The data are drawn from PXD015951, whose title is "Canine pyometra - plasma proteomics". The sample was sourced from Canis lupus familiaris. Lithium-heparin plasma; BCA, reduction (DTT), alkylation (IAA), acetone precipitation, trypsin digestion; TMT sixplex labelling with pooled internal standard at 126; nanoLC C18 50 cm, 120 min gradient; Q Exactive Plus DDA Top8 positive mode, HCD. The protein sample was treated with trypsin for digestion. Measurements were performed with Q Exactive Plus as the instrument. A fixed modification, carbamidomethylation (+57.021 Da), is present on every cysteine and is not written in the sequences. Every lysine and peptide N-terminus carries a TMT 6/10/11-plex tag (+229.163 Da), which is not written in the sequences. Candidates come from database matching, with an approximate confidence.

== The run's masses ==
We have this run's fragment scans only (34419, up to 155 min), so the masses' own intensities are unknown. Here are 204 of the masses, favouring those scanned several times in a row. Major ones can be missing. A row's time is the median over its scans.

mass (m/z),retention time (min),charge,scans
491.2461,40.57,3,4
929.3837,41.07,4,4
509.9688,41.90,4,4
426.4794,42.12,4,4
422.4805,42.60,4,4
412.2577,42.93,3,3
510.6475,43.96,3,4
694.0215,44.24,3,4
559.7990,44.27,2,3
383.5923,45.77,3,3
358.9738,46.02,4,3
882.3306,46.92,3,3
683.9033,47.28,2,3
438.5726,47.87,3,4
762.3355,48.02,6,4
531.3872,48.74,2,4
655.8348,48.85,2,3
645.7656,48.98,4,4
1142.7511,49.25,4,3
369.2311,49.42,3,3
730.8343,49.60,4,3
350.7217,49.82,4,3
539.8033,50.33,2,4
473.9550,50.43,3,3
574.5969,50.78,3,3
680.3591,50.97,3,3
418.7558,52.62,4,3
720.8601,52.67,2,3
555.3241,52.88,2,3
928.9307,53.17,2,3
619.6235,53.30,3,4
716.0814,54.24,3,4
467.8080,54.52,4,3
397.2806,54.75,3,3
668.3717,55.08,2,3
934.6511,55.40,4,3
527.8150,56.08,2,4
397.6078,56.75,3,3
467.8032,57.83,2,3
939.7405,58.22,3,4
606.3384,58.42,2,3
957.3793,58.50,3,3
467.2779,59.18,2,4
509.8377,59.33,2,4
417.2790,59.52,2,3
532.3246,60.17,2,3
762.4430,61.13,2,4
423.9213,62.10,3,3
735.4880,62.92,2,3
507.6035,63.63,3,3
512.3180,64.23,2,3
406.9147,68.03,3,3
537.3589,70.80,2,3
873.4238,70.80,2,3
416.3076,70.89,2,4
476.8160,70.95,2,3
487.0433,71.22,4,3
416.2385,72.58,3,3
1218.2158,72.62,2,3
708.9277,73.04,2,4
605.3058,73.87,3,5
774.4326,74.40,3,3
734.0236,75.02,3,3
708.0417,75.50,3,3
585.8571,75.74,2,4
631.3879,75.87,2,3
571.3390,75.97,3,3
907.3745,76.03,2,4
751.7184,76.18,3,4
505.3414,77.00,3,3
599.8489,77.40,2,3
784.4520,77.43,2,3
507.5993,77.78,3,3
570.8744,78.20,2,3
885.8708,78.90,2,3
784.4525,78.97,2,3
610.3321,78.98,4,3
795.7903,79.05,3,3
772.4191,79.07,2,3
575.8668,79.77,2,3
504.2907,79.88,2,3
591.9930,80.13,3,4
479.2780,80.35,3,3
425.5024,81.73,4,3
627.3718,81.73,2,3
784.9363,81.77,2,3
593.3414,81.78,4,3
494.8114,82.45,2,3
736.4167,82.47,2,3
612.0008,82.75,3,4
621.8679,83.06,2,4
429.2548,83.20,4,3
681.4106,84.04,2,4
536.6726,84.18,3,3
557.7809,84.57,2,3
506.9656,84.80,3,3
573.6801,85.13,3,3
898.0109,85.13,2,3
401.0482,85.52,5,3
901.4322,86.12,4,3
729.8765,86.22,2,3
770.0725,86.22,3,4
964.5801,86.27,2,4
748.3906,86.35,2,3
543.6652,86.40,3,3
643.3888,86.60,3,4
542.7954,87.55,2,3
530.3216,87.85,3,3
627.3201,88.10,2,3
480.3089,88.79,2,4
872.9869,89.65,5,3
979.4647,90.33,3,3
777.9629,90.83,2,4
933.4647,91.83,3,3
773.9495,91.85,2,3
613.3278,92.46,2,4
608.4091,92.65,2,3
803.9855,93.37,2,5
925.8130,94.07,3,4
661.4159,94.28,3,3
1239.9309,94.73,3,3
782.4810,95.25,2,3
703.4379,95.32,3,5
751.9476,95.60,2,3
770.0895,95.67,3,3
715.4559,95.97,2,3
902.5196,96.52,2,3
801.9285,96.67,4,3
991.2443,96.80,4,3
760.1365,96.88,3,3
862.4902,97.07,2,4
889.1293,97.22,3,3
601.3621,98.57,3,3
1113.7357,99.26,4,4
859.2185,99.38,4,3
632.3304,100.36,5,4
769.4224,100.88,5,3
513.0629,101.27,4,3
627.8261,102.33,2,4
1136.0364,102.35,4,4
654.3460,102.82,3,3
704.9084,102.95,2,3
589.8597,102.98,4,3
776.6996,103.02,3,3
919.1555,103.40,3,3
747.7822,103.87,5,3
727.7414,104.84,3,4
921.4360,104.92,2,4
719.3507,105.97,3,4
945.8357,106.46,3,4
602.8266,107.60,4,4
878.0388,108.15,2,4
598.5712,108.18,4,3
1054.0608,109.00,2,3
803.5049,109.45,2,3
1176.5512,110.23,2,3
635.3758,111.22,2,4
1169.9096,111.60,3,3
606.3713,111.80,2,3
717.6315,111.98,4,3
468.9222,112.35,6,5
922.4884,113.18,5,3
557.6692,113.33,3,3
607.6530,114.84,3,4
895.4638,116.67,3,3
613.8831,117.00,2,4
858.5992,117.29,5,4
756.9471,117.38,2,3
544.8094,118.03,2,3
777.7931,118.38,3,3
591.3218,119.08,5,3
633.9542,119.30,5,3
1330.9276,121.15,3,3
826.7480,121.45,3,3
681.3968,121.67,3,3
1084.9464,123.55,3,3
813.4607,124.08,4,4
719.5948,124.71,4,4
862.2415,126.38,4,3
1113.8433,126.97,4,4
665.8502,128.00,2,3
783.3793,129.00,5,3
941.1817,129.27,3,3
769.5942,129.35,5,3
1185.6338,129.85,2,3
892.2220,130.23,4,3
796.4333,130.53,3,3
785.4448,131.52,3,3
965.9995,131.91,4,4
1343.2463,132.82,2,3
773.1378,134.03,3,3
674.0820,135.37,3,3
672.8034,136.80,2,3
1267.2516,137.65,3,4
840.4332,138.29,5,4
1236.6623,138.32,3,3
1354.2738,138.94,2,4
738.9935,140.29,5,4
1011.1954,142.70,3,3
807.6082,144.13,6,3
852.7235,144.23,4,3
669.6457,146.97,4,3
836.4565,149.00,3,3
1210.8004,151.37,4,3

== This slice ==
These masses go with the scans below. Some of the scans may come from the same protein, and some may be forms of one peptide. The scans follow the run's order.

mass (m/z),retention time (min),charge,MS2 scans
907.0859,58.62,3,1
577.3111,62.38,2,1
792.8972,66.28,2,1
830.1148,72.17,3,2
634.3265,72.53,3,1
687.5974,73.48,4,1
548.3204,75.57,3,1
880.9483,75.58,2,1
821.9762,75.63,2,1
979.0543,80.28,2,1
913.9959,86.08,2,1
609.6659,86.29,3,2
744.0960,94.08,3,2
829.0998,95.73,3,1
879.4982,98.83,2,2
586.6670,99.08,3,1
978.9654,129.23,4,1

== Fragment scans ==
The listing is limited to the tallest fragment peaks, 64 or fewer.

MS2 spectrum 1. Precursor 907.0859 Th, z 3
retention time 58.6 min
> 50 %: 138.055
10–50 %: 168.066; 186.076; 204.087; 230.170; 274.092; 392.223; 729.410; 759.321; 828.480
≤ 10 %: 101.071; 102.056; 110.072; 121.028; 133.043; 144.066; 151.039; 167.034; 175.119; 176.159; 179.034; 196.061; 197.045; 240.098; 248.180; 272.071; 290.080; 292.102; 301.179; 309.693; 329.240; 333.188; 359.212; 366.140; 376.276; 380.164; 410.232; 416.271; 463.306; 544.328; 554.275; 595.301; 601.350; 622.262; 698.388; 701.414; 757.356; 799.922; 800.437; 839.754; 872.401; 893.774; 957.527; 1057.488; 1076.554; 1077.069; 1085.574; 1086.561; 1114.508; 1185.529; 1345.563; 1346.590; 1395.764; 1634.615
Putative IDs:
1. VSQGQVEQCECAGGQIHCEGTR (prob. 90%)
Peak annotations: Q immonium = 101.071; E immonium = 102.056; H immonium = 110.072; C(cam) immonium = 133.043; y1 = 175.119; whole tag = 230.170; b1 = 329.240; y3 = 333.188; y6 2+ = 380.164; b2 = 416.271; b3 = 544.328; b4 = 601.350; y5 = 622.262; a5 = 701.414; b5 = 729.410; y6 = 759.321; b6 = 828.480; y7 = 872.401; b7 = 957.527; y9 = 1057.488; b8 = 1085.574; y10 = 1114.508; y11 = 1185.529; y12 = 1345.563

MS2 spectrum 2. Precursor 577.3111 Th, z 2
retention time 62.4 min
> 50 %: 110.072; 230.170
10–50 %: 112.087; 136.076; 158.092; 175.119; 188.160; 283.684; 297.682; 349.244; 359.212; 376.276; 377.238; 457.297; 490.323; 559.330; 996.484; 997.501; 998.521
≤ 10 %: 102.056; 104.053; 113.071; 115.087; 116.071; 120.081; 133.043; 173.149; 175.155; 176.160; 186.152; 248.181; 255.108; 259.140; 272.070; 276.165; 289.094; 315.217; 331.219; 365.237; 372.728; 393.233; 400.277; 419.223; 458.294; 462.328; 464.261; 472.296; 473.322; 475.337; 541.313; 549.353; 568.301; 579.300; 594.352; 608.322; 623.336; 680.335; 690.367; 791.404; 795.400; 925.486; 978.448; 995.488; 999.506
Putative IDs:
1. ELSMTSTR (prob. 99%)
Peak annotations: E immonium = 102.056; M immonium = 104.053; R-NH3 immonium = 112.087; y1-NH3 = 158.092; y1 = 175.119; whole tag = 230.170; y2-NH3 = 259.140; y2 = 276.165; a1 = 331.219; b1 = 359.212; b2 = 472.296; b3-H2O = 541.313; b3 = 559.330; precursor-H2O 2+ = 568.301; b4 = 690.367; y7 = 795.400

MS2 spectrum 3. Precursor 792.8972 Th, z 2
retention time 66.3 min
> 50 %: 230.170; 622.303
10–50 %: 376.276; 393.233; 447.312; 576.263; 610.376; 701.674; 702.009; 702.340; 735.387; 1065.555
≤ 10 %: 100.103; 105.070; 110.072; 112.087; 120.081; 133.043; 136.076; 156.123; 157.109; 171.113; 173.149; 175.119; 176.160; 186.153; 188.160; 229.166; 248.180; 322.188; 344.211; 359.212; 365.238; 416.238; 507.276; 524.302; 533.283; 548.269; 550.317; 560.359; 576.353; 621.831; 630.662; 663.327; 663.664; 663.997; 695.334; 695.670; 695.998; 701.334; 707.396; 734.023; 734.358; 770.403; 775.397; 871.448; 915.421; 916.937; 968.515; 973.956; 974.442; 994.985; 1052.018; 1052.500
Putative IDs: unassigned

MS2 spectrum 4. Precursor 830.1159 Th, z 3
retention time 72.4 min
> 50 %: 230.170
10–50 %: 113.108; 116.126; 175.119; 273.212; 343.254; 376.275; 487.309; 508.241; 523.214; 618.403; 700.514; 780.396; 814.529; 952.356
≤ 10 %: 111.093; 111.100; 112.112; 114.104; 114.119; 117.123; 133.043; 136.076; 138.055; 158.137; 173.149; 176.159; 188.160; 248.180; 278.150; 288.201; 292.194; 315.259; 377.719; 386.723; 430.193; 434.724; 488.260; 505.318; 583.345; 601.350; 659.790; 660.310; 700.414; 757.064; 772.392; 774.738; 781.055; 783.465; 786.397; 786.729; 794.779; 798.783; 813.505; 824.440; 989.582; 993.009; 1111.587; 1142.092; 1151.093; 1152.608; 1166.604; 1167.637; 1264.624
Putative IDs: no peptide assigned

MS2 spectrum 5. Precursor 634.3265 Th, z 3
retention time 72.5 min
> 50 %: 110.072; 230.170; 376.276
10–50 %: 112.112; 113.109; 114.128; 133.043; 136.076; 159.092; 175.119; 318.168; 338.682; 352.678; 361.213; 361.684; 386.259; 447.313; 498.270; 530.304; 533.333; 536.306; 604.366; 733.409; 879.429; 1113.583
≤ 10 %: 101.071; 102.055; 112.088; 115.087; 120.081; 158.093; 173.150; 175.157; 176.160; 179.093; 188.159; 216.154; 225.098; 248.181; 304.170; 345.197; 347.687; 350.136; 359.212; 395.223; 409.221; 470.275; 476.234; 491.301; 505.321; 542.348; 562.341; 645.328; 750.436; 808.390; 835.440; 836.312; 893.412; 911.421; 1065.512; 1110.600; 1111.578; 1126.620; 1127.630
Putative IDs:
1. MHHSLWAYDAVQGR at M+1 (prob. 99%)
Peak annotations: Q immonium = 101.071; H immonium = 110.072; R-NH3 immonium = 112.088; Y immonium = 136.076; y1-NH3 = 158.093; W immonium = 159.092; y1 = 175.119; whole tag = 230.170; b3 2+ = 318.168; internal-AYD = 350.136; b4-H2O 2+ = 352.678; b1 = 361.213; b4 2+ = 361.684; b5-H2O 2+ = 409.221; a2 = 470.275; b2 = 498.270; y5 = 530.304; y6 = 645.328; y7 = 808.390; b5 = 835.440; y8 = 879.429; y9 = 1065.512

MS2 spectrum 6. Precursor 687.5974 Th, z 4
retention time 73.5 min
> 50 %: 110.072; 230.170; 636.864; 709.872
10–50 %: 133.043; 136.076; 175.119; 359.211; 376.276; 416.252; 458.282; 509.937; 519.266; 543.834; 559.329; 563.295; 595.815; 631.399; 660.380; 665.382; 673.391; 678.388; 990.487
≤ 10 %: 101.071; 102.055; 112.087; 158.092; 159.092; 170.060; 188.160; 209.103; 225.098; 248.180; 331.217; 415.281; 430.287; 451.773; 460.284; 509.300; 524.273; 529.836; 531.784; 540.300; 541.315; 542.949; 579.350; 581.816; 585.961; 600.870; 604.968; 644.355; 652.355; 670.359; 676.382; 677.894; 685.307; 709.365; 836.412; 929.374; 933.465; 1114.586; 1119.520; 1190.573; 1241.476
Putative IDs:
1. KEDACQLDHAEGPCLGMVTR at M+2 (prob. 99%)
Peak annotations: Q immonium = 101.071; E immonium = 102.055; H immonium = 110.072; R-NH3 immonium = 112.087; C(cam) immonium = 133.043; y1-NH3 = 158.092; y1 = 175.119; internal-HA = 209.103; whole tag = 230.170; b3 2+ = 416.252; b4 2+ = 451.773; b9 3+ = 519.266; b5 2+ = 531.784; b10 3+ = 542.949; y5 = 563.295; b11 3+ = 585.961; b6 2+ = 595.815; b12 3+ = 604.968; b7 2+ = 652.355; y6 = 676.382; b8 2+ = 709.872; y7 = 836.412; y8 = 933.465; y9 = 990.487; y10 = 1119.520; y11 = 1190.573

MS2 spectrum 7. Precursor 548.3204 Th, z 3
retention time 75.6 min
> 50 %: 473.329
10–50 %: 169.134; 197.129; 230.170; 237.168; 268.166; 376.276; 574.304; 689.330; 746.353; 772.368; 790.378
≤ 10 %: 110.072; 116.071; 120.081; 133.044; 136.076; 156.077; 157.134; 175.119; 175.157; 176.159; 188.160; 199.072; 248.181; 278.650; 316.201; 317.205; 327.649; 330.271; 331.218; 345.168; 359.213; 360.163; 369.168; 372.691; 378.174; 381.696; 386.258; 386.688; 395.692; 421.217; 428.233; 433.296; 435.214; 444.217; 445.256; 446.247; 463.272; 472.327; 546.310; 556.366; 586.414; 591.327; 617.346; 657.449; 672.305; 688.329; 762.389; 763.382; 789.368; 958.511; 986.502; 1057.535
Putative IDs:
1. ESQDTPVALPK (prob. 99%)
Peak annotations: internal-PV-CO = 169.134; internal-PV = 197.129; whole tag = 230.170; y2 2+ = 237.168; internal-PVA = 268.166; a1 = 331.218; b1 = 359.213; y1 = 376.276; b2-H2O = 428.233; b2 = 446.247; y2 = 473.329; a3 = 546.310; b3 = 574.304; y3 = 586.414; y4 = 657.449; b4-NH3 = 672.305; b4 = 689.330; a5 = 762.389; b5-H2O = 772.368; b5 = 790.378; a7 = 958.511; b7 = 986.502; b8 = 1057.535

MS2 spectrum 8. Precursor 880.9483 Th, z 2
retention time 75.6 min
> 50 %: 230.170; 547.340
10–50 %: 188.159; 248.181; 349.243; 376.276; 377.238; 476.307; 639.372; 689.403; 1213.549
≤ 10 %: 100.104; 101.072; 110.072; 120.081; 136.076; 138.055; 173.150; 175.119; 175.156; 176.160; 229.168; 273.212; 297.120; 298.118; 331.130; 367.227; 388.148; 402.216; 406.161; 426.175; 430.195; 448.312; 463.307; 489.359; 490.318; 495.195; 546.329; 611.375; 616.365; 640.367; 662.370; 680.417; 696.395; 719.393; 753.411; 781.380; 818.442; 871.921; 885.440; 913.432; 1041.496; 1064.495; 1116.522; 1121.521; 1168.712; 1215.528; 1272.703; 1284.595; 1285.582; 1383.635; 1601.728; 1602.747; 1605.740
Putative IDs:
1. FVYGGCQGN[Deamidated]GNK at M+1 (prob. 90%)
Peak annotations: Q immonium = 101.072; F immonium = 120.081; Y immonium = 136.076; whole tag = 230.170; a1 = 349.243; y1 = 376.276; b1 = 377.238; a2 = 448.312; b2 = 476.307; y2 = 490.318; y3 = 547.340; a3 = 611.375; b3 = 639.372; y4 = 662.370; b4 = 696.395; y5 = 719.393; b5 = 753.411; precursor-NH3 2+ = 871.921; b6 = 913.432; b7 = 1041.496; y8 = 1064.495; y9 = 1121.521; b9 = 1213.549; y10 = 1284.595; y11 = 1383.635

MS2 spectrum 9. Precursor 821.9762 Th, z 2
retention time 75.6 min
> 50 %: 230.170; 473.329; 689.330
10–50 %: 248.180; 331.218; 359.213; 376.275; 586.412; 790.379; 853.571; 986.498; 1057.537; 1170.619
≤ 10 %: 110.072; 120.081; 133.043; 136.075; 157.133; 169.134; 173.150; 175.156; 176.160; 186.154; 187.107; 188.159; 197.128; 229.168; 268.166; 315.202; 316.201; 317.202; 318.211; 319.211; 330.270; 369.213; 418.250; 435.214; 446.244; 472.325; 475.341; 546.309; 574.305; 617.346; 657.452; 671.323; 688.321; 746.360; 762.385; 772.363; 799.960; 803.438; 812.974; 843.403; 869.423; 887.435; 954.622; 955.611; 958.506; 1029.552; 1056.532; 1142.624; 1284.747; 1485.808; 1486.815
Same neutral mass as scan 7, at another charge and at about the same time. The peaks in common include scan 7's b4, b5, b7, b8, y1, y2, y3 and y4.
Putative IDs:
1. ESQDTPVALPK (prob. 99%)
Peak annotations: internal-PV-CO = 169.134; internal-PV = 197.128; whole tag = 230.170; internal-PVA = 268.166; a1 = 331.218; b1 = 359.213; internal-TPVA = 369.213; y1 = 376.275; a2 = 418.250; b2 = 446.244; y2 = 473.329; a3 = 546.309; b3 = 574.305; y3 = 586.412; y4 = 657.452; b4-H2O = 671.323; b4 = 689.330; a5 = 762.385; b5-H2O = 772.363; b5 = 790.379; precursor-H2O 2+ = 812.974; y6 = 853.571; b6-H2O = 869.423; b6 = 887.435; y7 = 954.622; a7 = 958.506; b7 = 986.498; b8 = 1057.537; a9 = 1142.624; b9 = 1170.619; y10 = 1284.747

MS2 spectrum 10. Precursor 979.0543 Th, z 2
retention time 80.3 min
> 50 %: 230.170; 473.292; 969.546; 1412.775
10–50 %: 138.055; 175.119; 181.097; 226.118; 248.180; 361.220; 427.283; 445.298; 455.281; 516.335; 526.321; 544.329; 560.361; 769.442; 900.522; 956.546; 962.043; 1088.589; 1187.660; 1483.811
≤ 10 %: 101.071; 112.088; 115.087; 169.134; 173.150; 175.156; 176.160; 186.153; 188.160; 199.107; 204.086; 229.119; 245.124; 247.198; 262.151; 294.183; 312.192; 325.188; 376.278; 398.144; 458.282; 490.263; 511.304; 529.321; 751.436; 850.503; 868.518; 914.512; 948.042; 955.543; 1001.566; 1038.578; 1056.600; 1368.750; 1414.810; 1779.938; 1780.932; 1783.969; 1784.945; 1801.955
Putative IDs: not identified

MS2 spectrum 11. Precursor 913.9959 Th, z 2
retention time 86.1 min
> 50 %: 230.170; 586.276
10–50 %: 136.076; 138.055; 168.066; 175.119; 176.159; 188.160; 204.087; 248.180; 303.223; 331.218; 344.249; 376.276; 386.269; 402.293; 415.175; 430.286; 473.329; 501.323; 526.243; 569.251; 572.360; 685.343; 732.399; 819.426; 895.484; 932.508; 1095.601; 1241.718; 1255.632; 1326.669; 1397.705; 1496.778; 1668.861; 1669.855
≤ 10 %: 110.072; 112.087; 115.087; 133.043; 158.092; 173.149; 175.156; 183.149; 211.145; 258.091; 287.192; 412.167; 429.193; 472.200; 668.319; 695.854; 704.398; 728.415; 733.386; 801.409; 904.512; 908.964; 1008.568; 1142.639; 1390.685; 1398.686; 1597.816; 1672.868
Putative IDs:
1. TVAACSLPIVPGPCR (prob. 99%)
Peak annotations: R-NH3 immonium = 112.087; C(cam) immonium = 133.043; y1-NH3 = 158.092; y1 = 175.119; internal-LP-CO = 183.149; internal-LP = 211.145; whole tag = 230.170; internal-PC = 258.091; a1 = 303.223; b1 = 331.218; a2 = 402.293; internal-PGPC = 412.167; y3-NH3 = 415.175; b2 = 430.286; y4-NH3 = 472.200; a3 = 473.329; b3 = 501.323; y5-NH3 = 569.251; b4 = 572.360; y5 = 586.276; y6-NH3 = 668.319; y6 = 685.343; a5 = 704.398; b5 = 732.399; b6-H2O = 801.409; b6 = 819.426; y8 = 895.484; a7 = 904.512; b7 = 932.508; y9 = 1008.568; y10 = 1095.601; b9 = 1142.639; b10 = 1241.718; y11 = 1255.632; y12 = 1326.669; y13 = 1397.705; y14 = 1496.778

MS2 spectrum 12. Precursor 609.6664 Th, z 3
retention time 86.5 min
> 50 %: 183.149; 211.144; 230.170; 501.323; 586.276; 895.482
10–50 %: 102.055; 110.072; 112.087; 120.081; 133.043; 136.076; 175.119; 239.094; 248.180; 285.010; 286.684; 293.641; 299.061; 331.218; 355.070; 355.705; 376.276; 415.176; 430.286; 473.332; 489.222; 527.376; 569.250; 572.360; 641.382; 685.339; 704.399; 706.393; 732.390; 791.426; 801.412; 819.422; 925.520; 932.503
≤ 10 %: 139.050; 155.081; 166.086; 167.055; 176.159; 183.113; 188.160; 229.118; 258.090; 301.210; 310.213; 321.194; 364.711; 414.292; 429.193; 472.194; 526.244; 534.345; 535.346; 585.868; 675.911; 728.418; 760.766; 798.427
Same neutral mass as scan 11, in a different charge state and at about the same time. Recurring here: that scan's b4, b5, b6, b7, y1, y5, y6 and y8.
Putative IDs:
1. TVAACSLPIVPGPCR (prob. 99%)
Peak annotations: R-NH3 immonium = 112.087; C(cam) immonium = 133.043; internal-PG = 155.081; y1 = 175.119; internal-LP-CO = 183.149; internal-LP = 211.144; whole tag = 230.170; internal-PC = 258.090; y5 2+ = 293.641; internal-PIV = 310.213; b1 = 331.218; y3-NH3 = 415.176; b2 = 430.286; y4-NH3 = 472.194; a3 = 473.332; y4 = 489.222; b3 = 501.323; y5-NH3 = 569.250; b4 = 572.360; y5 = 586.276; y6 = 685.339; a5 = 704.399; b5 = 732.390; a6 = 791.426; y7 = 798.427; b6-H2O = 801.412; b6 = 819.422; y8 = 895.482; b7 = 932.503

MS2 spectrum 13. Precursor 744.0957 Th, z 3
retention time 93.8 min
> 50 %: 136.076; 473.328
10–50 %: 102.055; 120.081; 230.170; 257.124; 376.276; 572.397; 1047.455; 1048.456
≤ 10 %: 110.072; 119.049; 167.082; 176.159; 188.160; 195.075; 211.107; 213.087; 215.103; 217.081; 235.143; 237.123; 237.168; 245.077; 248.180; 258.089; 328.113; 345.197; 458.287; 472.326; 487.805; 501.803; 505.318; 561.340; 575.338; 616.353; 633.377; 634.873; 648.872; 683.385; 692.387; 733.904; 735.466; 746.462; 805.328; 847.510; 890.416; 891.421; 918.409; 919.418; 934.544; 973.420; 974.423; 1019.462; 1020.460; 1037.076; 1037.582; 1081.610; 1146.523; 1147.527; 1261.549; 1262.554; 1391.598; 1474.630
Putative IDs:
1. DKVNSFFSTLQEK (prob. 99%)
Peak annotations: E immonium = 102.055; F immonium = 120.081; whole tag = 230.170; b1 = 345.197; y1 = 376.276; b4 2+ = 458.287; b5 2+ = 501.803; y2 = 505.318; b6 2+ = 575.338; y3-NH3 = 616.353; y3 = 633.377; b7 2+ = 648.872; b8-H2O 2+ = 683.385; b8 2+ = 692.387; b9-H2O 2+ = 733.904; y4 = 746.462; y5 = 847.510; y6 = 934.544; y7 = 1081.610

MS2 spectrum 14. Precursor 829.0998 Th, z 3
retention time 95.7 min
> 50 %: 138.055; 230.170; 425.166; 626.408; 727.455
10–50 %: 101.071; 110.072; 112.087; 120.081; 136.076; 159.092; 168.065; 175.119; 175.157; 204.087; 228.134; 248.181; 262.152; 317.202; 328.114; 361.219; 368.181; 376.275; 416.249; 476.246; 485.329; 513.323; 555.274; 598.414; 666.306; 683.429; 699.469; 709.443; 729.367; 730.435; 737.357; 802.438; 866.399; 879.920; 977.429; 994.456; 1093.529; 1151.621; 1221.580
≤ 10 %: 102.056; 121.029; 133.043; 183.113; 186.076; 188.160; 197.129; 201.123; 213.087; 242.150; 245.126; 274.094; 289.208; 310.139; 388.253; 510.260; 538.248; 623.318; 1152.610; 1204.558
Putative IDs:
1. SPVLTPPDDIQVQENFDVSR (prob. 99%)
Peak annotations: Q immonium = 101.071; E immonium = 102.056; R-NH3 immonium = 112.087; F immonium = 120.081; y1 = 175.119; internal-PV = 197.129; internal-PD = 213.087; internal-QV = 228.134; whole tag = 230.170; internal-IQ = 242.150; y2-NH3 = 245.126; y2 = 262.152; a1 = 289.208; internal-PPD = 310.139; b1 = 317.202; internal-PDD = 328.114; y3 = 361.219; internal-PPDD = 425.166; y4 = 476.246; a3 = 485.329; b3 = 513.323; internal-PPDDI = 538.248; a4 = 598.414; y5 = 623.318; b4 = 626.408; internal-PPDDIQ = 666.306; b5-H2O = 709.443; b5 = 727.455; y6 = 737.357; y7 = 866.399; y15 2+ = 879.920; y8-NH3 = 977.429; y8 = 994.456; y9 = 1093.529; b9 = 1151.621; y10-NH3 = 1204.558; y10 = 1221.580

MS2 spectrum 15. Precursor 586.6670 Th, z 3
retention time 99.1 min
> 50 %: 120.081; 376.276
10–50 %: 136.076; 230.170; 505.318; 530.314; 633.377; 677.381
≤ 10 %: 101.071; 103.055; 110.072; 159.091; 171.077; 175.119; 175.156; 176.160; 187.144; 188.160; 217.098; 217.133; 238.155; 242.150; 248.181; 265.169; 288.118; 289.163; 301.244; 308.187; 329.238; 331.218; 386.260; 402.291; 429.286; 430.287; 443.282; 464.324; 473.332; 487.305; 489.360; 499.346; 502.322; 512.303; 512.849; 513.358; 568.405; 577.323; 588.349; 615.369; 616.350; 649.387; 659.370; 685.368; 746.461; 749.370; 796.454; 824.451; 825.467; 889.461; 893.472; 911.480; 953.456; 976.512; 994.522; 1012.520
Compared with scan 13, this peptide measures about 472.29 Da lighter. The peaks in common include scan 13's y1, y2, y3 and y4.
Putative IDs:
1. VNSFFSTLQEK (prob. 99%)
Peak annotations: Q immonium = 101.071; F immonium = 120.081; whole tag = 230.170; internal-LQ = 242.150; a1 = 301.244; y3-H2O 2+ = 308.187; b1 = 329.238; y1 = 376.276; b2 = 443.282; y2-H2O = 487.305; a3 = 502.322; y2 = 505.318; b3-H2O = 512.303; b3 = 530.314; y3-H2O = 615.369; y3-NH3 = 616.350; y3 = 633.377; a4 = 649.387; b4-H2O = 659.370; b4 = 677.381; y4 = 746.461; a5 = 796.454; b5 = 824.451; b6-H2O = 893.472; b6 = 911.480; b7-H2O = 994.522

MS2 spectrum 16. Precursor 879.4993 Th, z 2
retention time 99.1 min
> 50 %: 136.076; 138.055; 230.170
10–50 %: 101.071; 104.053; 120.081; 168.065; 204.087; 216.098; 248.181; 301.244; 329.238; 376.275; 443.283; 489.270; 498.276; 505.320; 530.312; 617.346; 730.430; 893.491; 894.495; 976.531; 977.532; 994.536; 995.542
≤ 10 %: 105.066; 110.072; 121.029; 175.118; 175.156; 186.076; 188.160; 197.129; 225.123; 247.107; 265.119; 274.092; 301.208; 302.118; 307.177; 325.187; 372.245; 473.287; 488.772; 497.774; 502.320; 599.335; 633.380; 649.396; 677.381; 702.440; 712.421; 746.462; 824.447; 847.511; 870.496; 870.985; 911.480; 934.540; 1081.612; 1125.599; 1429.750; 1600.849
Same neutral mass as scan 15, at another charge and at about the same time. Shared peaks include scan 15's b3, b4, b5, b6, y1, y2, y3 and y4.
Putative IDs:
1. VNSFFSTLQEK (prob. 99%)
Peak annotations: Q immonium = 101.071; F immonium = 120.081; whole tag = 230.170; a1 = 301.244; b1 = 329.238; y1 = 376.275; b2 = 443.283; a3 = 502.320; y2 = 505.320; b3 = 530.312; y3 = 633.380; b4 = 677.381; y4 = 746.462; b5 = 824.447; y5 = 847.511; precursor-H2O 2+ = 870.496; precursor-NH3 2+ = 870.985; b6 = 911.480; y6 = 934.540; y7 = 1081.612; b8 = 1125.599; y10 = 1429.750

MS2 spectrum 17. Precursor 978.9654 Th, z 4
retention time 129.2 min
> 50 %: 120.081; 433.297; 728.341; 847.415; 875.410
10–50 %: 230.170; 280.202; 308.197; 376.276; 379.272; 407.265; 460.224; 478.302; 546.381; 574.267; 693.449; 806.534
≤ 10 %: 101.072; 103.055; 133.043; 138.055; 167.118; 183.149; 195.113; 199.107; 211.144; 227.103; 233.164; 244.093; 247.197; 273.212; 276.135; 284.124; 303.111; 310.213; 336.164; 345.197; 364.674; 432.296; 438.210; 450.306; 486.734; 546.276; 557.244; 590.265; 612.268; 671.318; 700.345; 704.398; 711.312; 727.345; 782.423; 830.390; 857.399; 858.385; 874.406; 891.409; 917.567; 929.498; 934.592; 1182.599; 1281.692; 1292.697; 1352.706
Putative IDs: not identified

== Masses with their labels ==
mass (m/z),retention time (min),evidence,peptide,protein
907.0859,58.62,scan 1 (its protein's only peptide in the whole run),VSQGQVEQCECAGGQIHCEGTR,HGFAC (rests on one peptide)
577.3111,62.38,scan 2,ELSMTSTR,AMBP
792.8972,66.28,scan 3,unassigned,-
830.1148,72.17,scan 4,unassigned,-
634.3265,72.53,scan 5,MHHSLWAYDAVQGR at M+1,AMBP
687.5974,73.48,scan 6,KEDACQLDHAEGPCLGMVTR at M+2,AMBP
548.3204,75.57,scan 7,ESQDTPVALPK,APOA4
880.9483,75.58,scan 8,FVYGGCQGN[Deamidated]GNK at M+1,AMBP
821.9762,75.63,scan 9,ESQDTPVALPK,APOA4
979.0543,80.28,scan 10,unassigned,-
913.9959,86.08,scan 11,TVAACSLPIVPGPCR,AMBP
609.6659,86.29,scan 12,TVAACSLPIVPGPCR,AMBP
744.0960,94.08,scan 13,DKVNSFFSTLQEK,APOA4
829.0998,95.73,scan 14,SPVLTPPDDIQVQENFDVSR,AMBP
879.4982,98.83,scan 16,VNSFFSTLQEK,APOA4
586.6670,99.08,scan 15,VNSFFSTLQEK,APOA4
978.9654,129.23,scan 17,unassigned,-

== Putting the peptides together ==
- Scans 2, 5, 6, 8, 11, 12 and 14: 6 peptides of Protein AMBP (AMBP, A0A8I3RV60). These scans cover residues 20-39, 78-85, 227-246, 283-311 and 315-326 of its 398 residues.
- Scans 7, 9, 13, 15 and 16: 3 peptides of Apolipoprotein A-IV (APOA4, E2RE76). These scans cover residues 343-366 of its 378 residues.